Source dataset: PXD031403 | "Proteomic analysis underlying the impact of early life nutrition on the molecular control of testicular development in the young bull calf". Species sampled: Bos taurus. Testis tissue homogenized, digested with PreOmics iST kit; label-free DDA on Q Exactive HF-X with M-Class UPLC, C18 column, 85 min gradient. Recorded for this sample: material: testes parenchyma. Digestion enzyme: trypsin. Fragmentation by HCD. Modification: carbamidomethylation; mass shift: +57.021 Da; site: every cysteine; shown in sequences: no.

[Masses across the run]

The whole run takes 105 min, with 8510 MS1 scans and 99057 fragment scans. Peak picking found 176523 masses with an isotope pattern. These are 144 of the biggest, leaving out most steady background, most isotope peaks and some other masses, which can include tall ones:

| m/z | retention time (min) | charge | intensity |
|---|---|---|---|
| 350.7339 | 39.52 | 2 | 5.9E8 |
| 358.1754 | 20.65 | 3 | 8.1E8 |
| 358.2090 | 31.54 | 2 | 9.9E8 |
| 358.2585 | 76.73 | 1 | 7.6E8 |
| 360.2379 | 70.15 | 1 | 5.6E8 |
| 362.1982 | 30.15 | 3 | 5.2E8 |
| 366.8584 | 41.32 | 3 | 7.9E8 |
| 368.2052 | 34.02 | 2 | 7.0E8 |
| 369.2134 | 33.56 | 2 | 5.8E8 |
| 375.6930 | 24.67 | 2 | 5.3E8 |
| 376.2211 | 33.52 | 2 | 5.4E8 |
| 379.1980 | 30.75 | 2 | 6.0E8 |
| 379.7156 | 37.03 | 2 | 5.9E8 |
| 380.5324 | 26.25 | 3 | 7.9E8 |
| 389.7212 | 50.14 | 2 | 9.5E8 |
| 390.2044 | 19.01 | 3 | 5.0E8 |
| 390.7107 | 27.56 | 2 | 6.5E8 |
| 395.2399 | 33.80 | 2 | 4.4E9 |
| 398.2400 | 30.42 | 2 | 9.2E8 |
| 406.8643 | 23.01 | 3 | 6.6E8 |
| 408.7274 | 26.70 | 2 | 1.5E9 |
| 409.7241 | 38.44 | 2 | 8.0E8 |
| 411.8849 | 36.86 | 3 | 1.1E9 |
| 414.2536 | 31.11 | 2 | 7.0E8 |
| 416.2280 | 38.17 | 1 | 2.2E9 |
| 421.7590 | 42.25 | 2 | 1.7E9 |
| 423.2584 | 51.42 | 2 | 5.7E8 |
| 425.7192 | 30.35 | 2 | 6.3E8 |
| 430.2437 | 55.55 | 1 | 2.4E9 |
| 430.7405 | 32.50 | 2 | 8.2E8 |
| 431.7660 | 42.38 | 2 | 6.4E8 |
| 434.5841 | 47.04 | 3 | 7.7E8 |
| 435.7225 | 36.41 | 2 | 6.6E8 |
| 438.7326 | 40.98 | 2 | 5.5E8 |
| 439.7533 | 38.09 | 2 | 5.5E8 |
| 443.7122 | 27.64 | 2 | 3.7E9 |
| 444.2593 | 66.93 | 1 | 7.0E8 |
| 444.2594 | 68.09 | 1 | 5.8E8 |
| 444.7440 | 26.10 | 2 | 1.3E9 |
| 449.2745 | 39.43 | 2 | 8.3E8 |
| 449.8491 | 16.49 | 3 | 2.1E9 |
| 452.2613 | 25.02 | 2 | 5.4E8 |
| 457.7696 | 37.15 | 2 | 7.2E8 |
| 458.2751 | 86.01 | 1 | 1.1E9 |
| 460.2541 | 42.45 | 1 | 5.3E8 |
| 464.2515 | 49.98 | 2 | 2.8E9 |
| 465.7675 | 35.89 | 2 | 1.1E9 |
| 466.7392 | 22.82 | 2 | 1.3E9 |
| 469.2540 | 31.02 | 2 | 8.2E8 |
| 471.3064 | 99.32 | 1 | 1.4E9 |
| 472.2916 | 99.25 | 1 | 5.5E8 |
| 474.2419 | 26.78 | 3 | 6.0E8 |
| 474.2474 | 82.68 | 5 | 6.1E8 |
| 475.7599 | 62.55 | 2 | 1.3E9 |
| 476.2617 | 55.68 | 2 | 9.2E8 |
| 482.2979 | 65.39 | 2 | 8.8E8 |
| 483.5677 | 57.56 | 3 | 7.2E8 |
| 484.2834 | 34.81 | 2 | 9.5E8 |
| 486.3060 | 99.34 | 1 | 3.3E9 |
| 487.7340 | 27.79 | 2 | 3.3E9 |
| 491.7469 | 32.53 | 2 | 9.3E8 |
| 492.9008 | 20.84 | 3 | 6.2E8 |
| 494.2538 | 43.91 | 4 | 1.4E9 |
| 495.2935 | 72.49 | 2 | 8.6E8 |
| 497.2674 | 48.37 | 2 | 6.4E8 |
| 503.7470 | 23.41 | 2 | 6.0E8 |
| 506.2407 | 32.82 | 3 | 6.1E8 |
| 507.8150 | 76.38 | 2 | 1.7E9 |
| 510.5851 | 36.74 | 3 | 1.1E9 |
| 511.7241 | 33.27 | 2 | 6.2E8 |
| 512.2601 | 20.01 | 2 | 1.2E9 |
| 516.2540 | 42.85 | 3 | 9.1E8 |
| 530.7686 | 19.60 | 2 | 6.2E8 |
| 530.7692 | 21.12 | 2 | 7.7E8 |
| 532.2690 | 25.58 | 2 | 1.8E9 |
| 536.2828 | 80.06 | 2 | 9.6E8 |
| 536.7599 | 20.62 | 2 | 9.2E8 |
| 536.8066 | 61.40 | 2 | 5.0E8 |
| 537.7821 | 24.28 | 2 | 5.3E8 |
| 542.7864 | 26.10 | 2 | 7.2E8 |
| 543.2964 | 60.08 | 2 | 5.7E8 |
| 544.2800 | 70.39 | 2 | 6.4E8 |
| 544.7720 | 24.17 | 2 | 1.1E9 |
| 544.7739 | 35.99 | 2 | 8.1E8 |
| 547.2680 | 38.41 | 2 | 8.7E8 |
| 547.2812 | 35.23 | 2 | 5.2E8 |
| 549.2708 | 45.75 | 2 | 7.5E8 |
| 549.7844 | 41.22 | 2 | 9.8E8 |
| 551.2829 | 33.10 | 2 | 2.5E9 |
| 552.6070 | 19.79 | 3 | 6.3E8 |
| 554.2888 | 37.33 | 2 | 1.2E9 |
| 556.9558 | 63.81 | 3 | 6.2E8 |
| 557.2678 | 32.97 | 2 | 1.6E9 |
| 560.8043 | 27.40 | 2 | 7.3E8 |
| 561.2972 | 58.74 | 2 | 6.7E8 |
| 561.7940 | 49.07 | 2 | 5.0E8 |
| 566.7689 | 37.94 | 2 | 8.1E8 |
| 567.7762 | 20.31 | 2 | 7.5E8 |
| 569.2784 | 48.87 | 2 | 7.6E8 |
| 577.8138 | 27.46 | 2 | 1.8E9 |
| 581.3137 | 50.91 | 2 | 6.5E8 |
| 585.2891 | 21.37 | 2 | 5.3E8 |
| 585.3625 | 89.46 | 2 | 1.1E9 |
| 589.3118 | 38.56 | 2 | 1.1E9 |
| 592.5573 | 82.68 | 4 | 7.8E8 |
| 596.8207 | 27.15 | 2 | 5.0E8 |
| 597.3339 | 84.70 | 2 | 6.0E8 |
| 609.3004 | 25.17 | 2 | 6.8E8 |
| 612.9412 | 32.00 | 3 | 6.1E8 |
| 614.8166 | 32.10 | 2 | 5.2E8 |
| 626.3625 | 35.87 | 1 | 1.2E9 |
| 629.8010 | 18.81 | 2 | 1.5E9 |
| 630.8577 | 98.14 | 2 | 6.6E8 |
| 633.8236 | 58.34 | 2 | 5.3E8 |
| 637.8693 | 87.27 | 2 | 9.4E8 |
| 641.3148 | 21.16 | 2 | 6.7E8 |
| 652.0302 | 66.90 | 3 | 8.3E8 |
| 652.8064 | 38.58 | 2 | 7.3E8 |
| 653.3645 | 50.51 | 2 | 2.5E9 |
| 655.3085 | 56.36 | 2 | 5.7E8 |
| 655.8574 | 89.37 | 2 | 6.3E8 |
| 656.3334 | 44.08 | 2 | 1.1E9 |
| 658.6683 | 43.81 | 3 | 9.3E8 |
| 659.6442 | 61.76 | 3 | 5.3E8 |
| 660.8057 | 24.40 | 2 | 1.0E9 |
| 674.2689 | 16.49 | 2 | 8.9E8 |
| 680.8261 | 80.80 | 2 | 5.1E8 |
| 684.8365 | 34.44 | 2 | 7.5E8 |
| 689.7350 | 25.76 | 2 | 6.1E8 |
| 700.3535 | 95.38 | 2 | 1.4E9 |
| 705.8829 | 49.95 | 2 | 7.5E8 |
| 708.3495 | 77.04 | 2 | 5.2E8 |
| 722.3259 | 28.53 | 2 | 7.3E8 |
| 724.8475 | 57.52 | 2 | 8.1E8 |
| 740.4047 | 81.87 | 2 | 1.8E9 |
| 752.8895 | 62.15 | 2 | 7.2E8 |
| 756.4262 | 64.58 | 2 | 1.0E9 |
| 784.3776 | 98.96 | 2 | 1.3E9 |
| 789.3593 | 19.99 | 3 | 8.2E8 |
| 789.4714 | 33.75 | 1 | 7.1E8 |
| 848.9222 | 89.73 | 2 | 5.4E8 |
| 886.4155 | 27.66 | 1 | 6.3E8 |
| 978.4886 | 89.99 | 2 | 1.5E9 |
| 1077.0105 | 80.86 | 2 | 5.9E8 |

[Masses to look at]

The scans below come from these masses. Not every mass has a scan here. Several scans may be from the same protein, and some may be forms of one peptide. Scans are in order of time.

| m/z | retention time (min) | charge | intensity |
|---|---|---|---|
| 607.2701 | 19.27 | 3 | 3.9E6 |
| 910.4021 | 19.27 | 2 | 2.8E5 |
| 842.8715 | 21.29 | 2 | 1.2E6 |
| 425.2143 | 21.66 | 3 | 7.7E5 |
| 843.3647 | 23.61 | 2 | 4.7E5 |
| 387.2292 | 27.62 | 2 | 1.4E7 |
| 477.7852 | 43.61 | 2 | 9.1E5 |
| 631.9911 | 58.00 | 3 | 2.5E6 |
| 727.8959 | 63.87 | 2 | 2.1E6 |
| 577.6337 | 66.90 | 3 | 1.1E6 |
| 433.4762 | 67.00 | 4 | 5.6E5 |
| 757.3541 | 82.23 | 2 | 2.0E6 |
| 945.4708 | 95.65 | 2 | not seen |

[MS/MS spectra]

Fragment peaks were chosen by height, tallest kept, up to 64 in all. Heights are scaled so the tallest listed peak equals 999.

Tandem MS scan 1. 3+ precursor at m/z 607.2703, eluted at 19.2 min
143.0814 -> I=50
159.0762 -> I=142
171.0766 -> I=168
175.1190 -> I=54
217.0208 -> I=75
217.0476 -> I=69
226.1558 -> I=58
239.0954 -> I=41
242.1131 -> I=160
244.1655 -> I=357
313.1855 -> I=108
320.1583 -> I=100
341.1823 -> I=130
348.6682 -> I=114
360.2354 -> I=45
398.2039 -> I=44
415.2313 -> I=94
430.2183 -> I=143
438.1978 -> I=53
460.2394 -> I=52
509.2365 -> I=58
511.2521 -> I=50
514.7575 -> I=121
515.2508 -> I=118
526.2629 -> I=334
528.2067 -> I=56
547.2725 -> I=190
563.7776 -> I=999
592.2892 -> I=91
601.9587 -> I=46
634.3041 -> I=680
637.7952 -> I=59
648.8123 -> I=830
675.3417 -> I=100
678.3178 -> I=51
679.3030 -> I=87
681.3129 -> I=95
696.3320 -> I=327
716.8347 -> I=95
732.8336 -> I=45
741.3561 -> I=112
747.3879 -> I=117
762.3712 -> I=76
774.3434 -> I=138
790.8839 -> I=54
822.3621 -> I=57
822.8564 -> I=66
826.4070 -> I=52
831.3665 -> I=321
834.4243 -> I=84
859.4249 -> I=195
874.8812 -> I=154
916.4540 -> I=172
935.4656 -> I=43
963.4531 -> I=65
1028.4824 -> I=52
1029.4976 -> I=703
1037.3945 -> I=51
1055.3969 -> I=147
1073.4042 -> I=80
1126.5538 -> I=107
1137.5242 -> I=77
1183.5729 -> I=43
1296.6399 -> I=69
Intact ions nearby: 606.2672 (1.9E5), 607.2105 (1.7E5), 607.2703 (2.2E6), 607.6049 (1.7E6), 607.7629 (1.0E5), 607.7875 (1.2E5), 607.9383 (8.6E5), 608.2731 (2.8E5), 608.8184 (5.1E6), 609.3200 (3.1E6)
Fragment ions: 244.1655 [y2+], 460.2394 [y4+], 547.2725 [y5+], 634.3041 [y6+], 747.3879 [y7+], 834.4243 [y8+], 935.4656 [y9+], 1137.5242 [y11+], 637.7952 [y12++], 681.3129 [y13++], 716.8347 [y14++], 774.3434 [y15++], 831.3665 [y16++], 874.8812 [y17++], 159.0762 [b2+], 1073.4042 [b11+], 226.1558 [y2-H2O+], 822.3621 [y16-H2O++], 822.8564 [y16-NH3++], 528.2067 [b6-H2O+], 1055.3969 [b11-H2O+]
Interpretation: ASNDASHSDTSISSSEPK
Certainty: 0.99
From: Centrosomal protein 43 (CEP43, Q2YDD1)

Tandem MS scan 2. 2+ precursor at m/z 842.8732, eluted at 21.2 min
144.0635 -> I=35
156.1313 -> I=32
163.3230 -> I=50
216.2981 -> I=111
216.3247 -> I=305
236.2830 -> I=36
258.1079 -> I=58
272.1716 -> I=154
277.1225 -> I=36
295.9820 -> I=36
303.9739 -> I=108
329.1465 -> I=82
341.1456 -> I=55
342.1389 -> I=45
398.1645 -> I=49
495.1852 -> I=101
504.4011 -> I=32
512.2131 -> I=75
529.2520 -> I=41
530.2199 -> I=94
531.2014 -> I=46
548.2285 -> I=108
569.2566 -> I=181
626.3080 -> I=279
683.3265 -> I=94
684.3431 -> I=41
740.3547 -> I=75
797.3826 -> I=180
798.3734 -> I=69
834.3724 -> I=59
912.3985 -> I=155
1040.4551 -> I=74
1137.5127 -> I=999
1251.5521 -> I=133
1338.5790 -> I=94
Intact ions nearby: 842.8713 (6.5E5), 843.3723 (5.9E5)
Fragment ions: 272.1716 [y2+], 529.2520 [y4+], 626.3080 [y5+], 683.3265 [y6+], 740.3547 [y7+], 797.3826 [y8+], 912.3985 [y9+], 1040.4551 [y10+], 1137.5127 [y11+], 569.2566 [y11++], 1251.5521 [y12+], 1338.5790 [y13+], 548.2285 [b6+], 512.2131 [y10-NH3++], 258.1079 [b3-H2O+], 329.1465 [b4-H2O+], 530.2199 [b6-H2O+], 531.2014 [b6-NH3+], 834.3724 [prec-NH3++], 341.1456 [PQD internal], 398.1645 [PQDG internal]
Interpretation: TSSASNPQDGGGPPCPR
Certainty: 0.99
From: Paxillin (PXN, A0AAA9SQ71)

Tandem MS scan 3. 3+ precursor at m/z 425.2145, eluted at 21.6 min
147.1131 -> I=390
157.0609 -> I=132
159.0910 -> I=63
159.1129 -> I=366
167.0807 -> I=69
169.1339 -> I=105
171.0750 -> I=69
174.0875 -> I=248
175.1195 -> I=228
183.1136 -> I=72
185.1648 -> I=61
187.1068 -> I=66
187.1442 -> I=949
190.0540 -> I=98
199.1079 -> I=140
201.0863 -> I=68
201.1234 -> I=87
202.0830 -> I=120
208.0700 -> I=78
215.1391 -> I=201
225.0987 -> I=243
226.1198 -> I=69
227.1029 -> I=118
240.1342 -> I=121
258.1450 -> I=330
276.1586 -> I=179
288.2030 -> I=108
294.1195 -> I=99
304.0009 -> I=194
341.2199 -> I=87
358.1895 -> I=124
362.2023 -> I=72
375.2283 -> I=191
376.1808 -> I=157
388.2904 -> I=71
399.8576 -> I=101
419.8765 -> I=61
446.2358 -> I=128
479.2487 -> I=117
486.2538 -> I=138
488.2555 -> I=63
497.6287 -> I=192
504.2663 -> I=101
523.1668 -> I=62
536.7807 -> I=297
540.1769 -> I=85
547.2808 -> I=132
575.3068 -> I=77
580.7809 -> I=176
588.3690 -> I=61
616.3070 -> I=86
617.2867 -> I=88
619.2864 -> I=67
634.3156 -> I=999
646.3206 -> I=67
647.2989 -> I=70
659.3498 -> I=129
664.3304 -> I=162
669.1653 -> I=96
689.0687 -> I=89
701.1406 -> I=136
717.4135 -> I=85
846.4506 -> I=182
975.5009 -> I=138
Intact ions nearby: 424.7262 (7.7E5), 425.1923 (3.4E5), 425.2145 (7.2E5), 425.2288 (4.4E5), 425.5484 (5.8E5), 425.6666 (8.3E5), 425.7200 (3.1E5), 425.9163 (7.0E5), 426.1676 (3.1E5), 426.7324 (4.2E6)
Fragment ions: 147.1131 [y1+], 388.2904 [y3+], 588.3690 [y5+], 717.4135 [y6+], 846.4506 [y7+], 975.5009 [y8+], 488.2555 [y8++], 536.7807 [y9++], 358.1895 [y9+++], 202.0830 [b2+], 479.2487 [y8-H2O++], 174.0875 [a2+]
Interpretation: NSPEEEAELKK
Certainty: 0.99
From: BAG family molecular chaperone regulator 1 (BAG1, A0AAA9S5M1)

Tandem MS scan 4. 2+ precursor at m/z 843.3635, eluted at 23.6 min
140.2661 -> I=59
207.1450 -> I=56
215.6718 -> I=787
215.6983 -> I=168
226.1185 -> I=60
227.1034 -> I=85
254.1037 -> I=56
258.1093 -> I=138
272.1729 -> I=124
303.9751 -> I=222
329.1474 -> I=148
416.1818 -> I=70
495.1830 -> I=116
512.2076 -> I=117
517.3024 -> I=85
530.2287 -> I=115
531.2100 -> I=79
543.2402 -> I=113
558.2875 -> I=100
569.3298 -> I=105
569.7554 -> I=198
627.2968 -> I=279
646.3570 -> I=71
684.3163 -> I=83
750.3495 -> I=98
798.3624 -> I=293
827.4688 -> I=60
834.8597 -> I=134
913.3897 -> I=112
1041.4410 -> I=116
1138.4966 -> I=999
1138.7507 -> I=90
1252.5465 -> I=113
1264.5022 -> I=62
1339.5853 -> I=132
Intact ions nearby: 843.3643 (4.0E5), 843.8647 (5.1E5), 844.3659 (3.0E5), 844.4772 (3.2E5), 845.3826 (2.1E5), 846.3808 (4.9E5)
Fragment ions: none made
Interpretation: none found

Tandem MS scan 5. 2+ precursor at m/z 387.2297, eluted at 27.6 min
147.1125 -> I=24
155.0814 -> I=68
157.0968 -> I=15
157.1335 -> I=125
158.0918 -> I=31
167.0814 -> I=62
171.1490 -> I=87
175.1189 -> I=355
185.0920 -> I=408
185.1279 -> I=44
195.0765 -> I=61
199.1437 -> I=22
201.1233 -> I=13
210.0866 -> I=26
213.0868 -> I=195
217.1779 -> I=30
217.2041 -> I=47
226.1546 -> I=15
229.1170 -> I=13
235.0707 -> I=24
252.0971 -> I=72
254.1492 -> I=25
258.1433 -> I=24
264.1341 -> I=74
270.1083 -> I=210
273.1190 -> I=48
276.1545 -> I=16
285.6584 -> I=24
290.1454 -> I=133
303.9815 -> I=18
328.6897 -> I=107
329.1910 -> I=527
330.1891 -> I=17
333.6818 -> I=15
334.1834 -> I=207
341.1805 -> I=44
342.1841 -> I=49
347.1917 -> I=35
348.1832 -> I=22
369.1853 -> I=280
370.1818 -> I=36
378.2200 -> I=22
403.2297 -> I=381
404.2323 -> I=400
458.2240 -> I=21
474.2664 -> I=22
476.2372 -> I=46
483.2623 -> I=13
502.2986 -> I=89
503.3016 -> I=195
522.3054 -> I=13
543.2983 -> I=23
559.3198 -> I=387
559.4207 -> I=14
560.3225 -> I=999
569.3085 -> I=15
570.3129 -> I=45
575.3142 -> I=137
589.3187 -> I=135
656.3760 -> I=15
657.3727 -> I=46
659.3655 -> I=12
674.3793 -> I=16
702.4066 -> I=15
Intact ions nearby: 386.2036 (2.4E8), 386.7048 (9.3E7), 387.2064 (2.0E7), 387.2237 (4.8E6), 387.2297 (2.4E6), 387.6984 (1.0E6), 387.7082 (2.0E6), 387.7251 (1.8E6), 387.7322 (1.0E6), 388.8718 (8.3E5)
Fragment ions: 175.1189 [y1+], 290.1454 [y2+], 403.2297 [y3+], 474.2664 [y4+], 575.3142 [y5+], 674.3793 [y6+], 199.1437 [b2+], 158.0918 [y1-NH3+], 273.1190 [y2-NH3+], 656.3760 [y6-H2O+], 328.6897 [y6-H2O++], 171.1490 [a2+], 378.2200 [prec-H2O++]
Interpretation: VVTALDR
Certainty: 0.99
From: Paxillin (PXN, A0AAA9SQ71)

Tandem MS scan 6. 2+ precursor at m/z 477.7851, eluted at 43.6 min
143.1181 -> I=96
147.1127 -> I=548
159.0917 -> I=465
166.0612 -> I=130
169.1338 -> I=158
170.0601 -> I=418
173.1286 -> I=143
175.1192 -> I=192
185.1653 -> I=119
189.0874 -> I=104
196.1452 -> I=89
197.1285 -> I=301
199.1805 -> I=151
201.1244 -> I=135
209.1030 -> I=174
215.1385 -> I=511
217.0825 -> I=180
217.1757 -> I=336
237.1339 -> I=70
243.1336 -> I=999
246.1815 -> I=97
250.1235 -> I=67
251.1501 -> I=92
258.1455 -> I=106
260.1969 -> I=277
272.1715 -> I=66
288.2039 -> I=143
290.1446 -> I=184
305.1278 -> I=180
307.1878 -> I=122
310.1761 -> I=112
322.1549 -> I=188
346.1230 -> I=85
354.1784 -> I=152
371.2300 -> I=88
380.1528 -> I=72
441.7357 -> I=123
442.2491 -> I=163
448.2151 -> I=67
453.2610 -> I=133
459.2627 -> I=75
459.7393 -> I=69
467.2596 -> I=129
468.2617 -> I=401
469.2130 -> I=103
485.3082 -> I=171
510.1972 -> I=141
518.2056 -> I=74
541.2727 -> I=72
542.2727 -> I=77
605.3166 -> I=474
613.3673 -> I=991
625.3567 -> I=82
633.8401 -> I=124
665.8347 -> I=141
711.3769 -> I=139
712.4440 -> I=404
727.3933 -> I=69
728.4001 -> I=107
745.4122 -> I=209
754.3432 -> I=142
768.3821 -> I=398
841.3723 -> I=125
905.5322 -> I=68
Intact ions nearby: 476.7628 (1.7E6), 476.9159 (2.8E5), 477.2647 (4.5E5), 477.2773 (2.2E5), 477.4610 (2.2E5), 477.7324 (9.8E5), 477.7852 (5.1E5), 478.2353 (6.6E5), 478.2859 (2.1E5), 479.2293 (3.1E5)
Fragment ions: 147.1127 [y1+], 260.1969 [y2+], 613.3673 [y5+], 307.1878 [y5++], 243.1336 [b2+], 371.2300 [y3-NH3+], 215.1385 [a2+], 354.1784 [PQQ internal], 467.2596 [PQQI internal]
Interpretation: LEVPQQIK
Certainty: 0.95
From: Methylenetetrahydrofolate reductase (NADPH) (MTHFR, Q5I598)

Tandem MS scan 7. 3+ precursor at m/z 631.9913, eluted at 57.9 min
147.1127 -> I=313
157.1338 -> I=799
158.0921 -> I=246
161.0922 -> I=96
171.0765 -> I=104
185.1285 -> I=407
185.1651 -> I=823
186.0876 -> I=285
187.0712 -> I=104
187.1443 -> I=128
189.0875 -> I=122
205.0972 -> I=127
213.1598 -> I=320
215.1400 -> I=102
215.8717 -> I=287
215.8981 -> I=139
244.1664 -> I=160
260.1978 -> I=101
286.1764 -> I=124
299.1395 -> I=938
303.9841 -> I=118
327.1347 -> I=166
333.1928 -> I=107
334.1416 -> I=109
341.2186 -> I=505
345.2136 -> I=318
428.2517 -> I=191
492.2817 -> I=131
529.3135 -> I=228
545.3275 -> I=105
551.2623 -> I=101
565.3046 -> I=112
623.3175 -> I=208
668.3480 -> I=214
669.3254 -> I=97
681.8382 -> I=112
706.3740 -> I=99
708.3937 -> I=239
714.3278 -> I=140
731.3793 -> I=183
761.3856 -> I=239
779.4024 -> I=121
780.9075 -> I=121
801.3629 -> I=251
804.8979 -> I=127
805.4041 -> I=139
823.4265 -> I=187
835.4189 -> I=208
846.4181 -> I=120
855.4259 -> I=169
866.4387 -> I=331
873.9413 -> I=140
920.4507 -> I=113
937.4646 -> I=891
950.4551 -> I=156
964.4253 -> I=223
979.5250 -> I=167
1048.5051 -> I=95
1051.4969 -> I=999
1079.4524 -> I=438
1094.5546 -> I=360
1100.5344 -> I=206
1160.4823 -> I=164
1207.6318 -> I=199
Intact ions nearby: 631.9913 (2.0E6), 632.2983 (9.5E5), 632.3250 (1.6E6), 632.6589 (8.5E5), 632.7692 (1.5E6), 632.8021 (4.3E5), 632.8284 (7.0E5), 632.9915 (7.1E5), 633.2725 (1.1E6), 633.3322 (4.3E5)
Fragment ions: 147.1127 [y1+], 244.1664 [y2+], 341.2186 [y3+], 428.2517 [y4+], 565.3046 [y5+], 779.4024 [y7+], 866.4387 [y8+], 979.5250 [y9+], 1094.5546 [y10+], 1207.6318 [y11+], 668.3480 [y13++], 761.3856 [y15++], 804.8979 [y16++], 855.4259 [y17++], 185.1285 [b2+], 286.1764 [b3+], 846.4181 [y17-H2O++], 669.3254 [b8-H2O+], 157.1338 [a2+], 805.4041 [y16++ iso1]
Interpretation: ALTSGEGALDLSDVHSPPK
Certainty: 0.99
From: Centrosomal protein 43 (CEP43, Q2YDD1)
Apparently also in the isolation window: NADYSYSMWK (2+, m/z 632.77): 186.0876 [b2+], 333.1928 [y2+], 551.2623 [y4+], 714.3278 [y5+], 801.3629 [y6+], 964.4253 [y7+], 1079.4524 [y8+]

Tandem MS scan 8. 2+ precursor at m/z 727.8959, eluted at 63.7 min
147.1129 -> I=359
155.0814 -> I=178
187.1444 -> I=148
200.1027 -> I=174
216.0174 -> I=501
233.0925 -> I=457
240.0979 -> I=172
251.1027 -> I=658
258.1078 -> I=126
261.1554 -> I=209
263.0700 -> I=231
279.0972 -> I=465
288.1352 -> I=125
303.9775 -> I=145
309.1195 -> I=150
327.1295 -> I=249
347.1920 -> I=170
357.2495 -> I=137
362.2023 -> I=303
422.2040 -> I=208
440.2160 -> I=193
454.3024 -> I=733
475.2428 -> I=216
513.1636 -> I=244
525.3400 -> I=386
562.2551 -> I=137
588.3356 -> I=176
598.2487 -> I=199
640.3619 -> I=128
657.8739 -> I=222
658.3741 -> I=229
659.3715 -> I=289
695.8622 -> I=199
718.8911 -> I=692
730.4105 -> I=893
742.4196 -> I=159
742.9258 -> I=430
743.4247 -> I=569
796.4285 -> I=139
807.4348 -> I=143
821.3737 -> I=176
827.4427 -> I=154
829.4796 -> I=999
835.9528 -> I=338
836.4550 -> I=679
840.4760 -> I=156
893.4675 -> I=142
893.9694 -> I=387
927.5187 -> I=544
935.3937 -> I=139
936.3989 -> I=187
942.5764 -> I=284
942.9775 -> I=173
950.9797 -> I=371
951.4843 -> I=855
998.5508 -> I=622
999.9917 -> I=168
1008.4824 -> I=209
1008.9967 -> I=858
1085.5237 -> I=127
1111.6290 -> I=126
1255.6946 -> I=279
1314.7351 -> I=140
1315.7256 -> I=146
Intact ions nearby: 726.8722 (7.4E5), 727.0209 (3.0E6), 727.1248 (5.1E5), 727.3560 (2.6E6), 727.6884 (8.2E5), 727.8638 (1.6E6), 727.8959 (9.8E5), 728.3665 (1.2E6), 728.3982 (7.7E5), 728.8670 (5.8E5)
Fragment ions: 147.1129 [y1+], 357.2495 [y3+], 454.3024 [y4+], 525.3400 [y5+], 640.3619 [y6+], 840.4760 [y8+], 927.5187 [y9+], 998.5508 [y10+], 1111.6290 [y11+], 1255.6946 [y13+], 200.1027 [b2+], 240.0979 [b3-NH3+], 327.1295 [b4-NH3+], 440.2160 [b5-NH3+], 718.8911 [prec-H2O++]
Interpretation: QAGSLASLSDAPPLK
Certainty: 0.99
From: Centrosomal protein 43 (CEP43, Q2YDD1)
Apparently also in the isolation window: YSDM[Oxidation]IVAAIQAEK (2+, m/z 727.86): 251.1027 [b2+], 347.1920 [y3+], 513.1636 [b4+], 588.3356 [y5+], 659.3715 [y6+], 730.4105 [y7+], 829.4796 [y8+]

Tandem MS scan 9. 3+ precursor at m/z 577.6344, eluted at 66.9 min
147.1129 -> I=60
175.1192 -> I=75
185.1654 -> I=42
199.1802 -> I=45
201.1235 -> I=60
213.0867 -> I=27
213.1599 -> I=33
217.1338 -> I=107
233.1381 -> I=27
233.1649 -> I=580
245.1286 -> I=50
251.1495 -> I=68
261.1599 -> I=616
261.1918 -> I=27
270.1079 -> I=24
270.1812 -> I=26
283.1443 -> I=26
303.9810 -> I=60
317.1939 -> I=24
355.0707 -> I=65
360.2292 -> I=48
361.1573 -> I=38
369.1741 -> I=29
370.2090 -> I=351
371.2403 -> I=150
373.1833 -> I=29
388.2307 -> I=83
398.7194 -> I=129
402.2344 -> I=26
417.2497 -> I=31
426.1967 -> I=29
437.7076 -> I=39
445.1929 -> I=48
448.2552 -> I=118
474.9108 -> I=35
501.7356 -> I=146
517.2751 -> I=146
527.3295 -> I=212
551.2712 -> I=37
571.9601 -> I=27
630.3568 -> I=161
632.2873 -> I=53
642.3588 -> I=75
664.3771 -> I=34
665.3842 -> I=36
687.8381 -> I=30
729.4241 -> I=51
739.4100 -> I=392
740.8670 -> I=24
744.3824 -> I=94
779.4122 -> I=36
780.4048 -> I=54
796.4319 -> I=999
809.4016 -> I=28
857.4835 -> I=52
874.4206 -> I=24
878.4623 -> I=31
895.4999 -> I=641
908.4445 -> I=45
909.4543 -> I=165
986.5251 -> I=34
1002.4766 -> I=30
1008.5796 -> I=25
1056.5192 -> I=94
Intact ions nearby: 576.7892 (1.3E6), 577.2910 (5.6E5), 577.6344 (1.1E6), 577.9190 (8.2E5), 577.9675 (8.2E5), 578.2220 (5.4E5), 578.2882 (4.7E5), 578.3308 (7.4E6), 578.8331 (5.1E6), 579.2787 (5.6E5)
Fragment ions: 175.1192 [y1+], 317.1939 [y3+], 388.2307 [y4+], 517.2751 [y5+], 630.3568 [y6+], 729.4241 [y7+], 857.4835 [y8+], 986.5251 [y9+], 740.8670 [y13++], 809.4016 [y14++], 251.1495 [b2+], 632.2873 [b5+], 373.1833 [b6++], 437.7076 [b7++], 1002.4766 [b8+], 501.7356 [b8++], 551.2712 [b9++], 233.1381 [b2-H2O+], 571.9601 [prec-NH3+++]
Interpretation: LHEDHLEQVLEAAAR
Certainty: 0.99
From: Exosome complex component RRP41 (EXOSC4, Q7YRA3)
Apparently also in the isolation window: FLVGPDGVPVR (2+, m/z 578.33): 261.1599 [b2+], 360.2292 [b3+], 371.2403 [y3+], 417.2497 [b4+], 527.3295 [y5+], 642.3588 [y6+], 739.4100 [y7+], 796.4319 [y8+], 895.4999 [y9+], 1008.5796 [y10+]

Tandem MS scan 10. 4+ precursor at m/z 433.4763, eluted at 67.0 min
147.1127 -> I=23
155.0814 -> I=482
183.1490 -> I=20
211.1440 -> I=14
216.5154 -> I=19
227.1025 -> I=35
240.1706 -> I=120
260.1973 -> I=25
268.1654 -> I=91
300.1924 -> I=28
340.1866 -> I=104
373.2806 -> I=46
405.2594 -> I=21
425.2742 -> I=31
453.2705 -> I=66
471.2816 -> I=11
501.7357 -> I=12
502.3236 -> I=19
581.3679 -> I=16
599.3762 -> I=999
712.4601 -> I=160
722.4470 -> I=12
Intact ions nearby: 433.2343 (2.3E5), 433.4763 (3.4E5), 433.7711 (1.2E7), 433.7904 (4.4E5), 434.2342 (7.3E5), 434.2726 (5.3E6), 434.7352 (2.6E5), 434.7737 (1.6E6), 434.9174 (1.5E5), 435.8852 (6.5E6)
Fragment ions: 501.7357 [b8++]
Interpretation: LHEDHLEQVLEAAAR
Certainty: 0.45
Not ruled out: something unlisted (prob. 0.55)
From: Exosome complex component RRP41 (EXOSC4, Q7YRA3), if the peptide is right

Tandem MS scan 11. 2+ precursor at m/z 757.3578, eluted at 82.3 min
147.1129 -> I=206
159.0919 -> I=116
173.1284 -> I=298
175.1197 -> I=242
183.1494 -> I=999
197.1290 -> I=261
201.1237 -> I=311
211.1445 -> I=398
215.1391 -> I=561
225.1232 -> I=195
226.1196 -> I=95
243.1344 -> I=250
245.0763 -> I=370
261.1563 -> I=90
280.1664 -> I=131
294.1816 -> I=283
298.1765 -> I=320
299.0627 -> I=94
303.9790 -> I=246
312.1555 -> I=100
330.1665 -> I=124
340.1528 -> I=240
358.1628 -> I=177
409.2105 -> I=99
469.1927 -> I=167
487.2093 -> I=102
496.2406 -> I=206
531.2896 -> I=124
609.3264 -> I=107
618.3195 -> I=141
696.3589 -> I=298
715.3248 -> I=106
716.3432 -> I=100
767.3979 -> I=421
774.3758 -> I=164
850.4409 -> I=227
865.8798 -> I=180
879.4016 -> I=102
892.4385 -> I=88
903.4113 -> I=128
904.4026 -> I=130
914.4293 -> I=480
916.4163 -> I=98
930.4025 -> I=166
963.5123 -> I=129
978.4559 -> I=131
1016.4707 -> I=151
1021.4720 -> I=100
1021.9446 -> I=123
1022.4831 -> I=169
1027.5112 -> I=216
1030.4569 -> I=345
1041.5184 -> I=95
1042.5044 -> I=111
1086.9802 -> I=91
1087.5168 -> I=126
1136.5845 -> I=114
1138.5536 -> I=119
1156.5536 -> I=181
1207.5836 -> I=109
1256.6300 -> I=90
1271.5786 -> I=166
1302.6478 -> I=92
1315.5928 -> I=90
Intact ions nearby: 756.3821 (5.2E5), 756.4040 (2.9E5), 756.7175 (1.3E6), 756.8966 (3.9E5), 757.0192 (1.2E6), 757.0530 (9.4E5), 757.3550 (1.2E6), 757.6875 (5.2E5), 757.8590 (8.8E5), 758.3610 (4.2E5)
Fragment ions: 147.1129 [y1+], 294.1816 [y2+], 409.2105 [y3+], 496.2406 [y4+], 609.3264 [y5+], 696.3589 [y6+], 767.3979 [y7+], 914.4293 [y8+], 1027.5112 [y9+], 1156.5536 [y10+], 1271.5786 [y11+], 243.1344 [b2+], 358.1628 [b3+], 487.2093 [b4+], 963.5123 [y9-CH4SO+], 1138.5536 [y10-H2O+], 1207.5836 [y11-CH4SO+], 225.1232 [b2-H2O+], 340.1528 [b3-H2O+], 469.1927 [b4-H2O+], 1041.5184 [b10-CH4SO+], 1087.5168 [b10-H2O+], 215.1391 [a2+], 330.1665 [a3+]
Interpretation: ELDELM[Oxidation]ASLSDFK
Certainty: 0.99
From: Paxillin (PXN, A0AAA9SQ71)

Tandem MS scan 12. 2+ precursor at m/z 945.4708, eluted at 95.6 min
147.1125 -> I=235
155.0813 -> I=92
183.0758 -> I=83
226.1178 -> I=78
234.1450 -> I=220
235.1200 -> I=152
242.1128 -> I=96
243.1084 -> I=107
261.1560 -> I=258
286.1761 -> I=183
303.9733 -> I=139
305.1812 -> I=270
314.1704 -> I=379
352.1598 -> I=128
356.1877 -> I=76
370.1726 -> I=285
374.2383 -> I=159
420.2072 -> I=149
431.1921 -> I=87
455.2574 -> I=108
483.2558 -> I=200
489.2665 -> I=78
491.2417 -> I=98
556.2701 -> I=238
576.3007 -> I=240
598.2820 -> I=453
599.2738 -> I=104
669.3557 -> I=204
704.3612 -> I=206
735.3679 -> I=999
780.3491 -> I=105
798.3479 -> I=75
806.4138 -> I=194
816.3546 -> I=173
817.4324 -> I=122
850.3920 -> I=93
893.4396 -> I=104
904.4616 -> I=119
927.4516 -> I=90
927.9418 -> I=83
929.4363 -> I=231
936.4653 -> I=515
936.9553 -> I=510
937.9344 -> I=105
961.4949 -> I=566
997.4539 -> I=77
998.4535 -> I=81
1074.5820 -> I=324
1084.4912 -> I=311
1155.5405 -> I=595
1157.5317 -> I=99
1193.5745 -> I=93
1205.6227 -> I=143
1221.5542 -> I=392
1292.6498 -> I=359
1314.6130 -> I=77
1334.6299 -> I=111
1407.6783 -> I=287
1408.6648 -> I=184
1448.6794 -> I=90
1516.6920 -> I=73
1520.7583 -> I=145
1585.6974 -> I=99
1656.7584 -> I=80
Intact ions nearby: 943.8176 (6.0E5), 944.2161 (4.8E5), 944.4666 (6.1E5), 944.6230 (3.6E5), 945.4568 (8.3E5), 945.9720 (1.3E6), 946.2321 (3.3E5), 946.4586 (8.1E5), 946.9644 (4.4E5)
Fragment ions: 147.1125 [y1+], 261.1560 [y2+], 374.2383 [y3+], 489.2665 [y4+], 576.3007 [y5+], 704.3612 [y6+], 817.4324 [y7+], 961.4949 [y9+], 1074.5820 [y10+], 1205.6227 [y11+], 1292.6498 [y12+], 1407.6783 [y13+], 1520.7583 [y14+], 155.0813 [b2+], 242.1128 [b3+], 370.1726 [b4+], 483.2558 [b5+], 598.2820 [b6+], 816.3546 [b8+], 929.4363 [b9+], 1516.6920 [b15+], 352.1598 [b4-H2O+], 798.3479 [b8-H2O+], 455.2574 [a5+], 936.4653 [prec-H2O++], 936.9553 [prec-NH3++]
Interpretation: PGSQLDSMLGSLQSDLNK
Certainty: 0.99
From: Paxillin (PXN, A0AAA9SQ71)

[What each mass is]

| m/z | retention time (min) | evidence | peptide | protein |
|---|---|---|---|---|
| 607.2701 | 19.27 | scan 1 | ASNDASHSDTSISSSEPK | CEP43 |
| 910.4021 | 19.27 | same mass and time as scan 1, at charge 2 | ASNDASHSDTSISSSEPK | CEP43 |
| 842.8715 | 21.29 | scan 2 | TSSASNPQDGGGPPCPR | PXN |
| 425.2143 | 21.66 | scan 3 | NSPEEEAELKK | BAG1 |
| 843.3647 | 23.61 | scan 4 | unknown | - |
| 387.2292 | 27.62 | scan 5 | VVTALDR | PXN |
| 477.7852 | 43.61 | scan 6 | LEVPQQIK | MTHFR |
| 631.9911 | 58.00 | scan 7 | ALTSGEGALDLSDVHSPPK | CEP43 |
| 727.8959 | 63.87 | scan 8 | QAGSLASLSDAPPLK | CEP43 |
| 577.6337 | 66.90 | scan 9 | LHEDHLEQVLEAAAR | EXOSC4 |
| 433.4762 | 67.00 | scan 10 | LHEDHLEQVLEAAAR (only a guess) | EXOSC4, if the peptide is right |
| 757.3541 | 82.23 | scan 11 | ELDELM[Oxidation]ASLSDFK | PXN |
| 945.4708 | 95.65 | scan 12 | PGSQLDSMLGSLQSDLNK | PXN |

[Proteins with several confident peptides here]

- Scans 1, 7 and 8: 3 peptides of Centrosomal protein 43 (CEP43, Q2YDD1). These scans cover residues 141-159, 195-212 and 276-290 of its 399 residues.
- Scans 2, 5, 11 and 12: 4 peptides of Paxillin (PXN, A0AAA9SQ71). These scans cover residues 93-109, 264-276, 805-822 and 903-909 of its 1066 residues.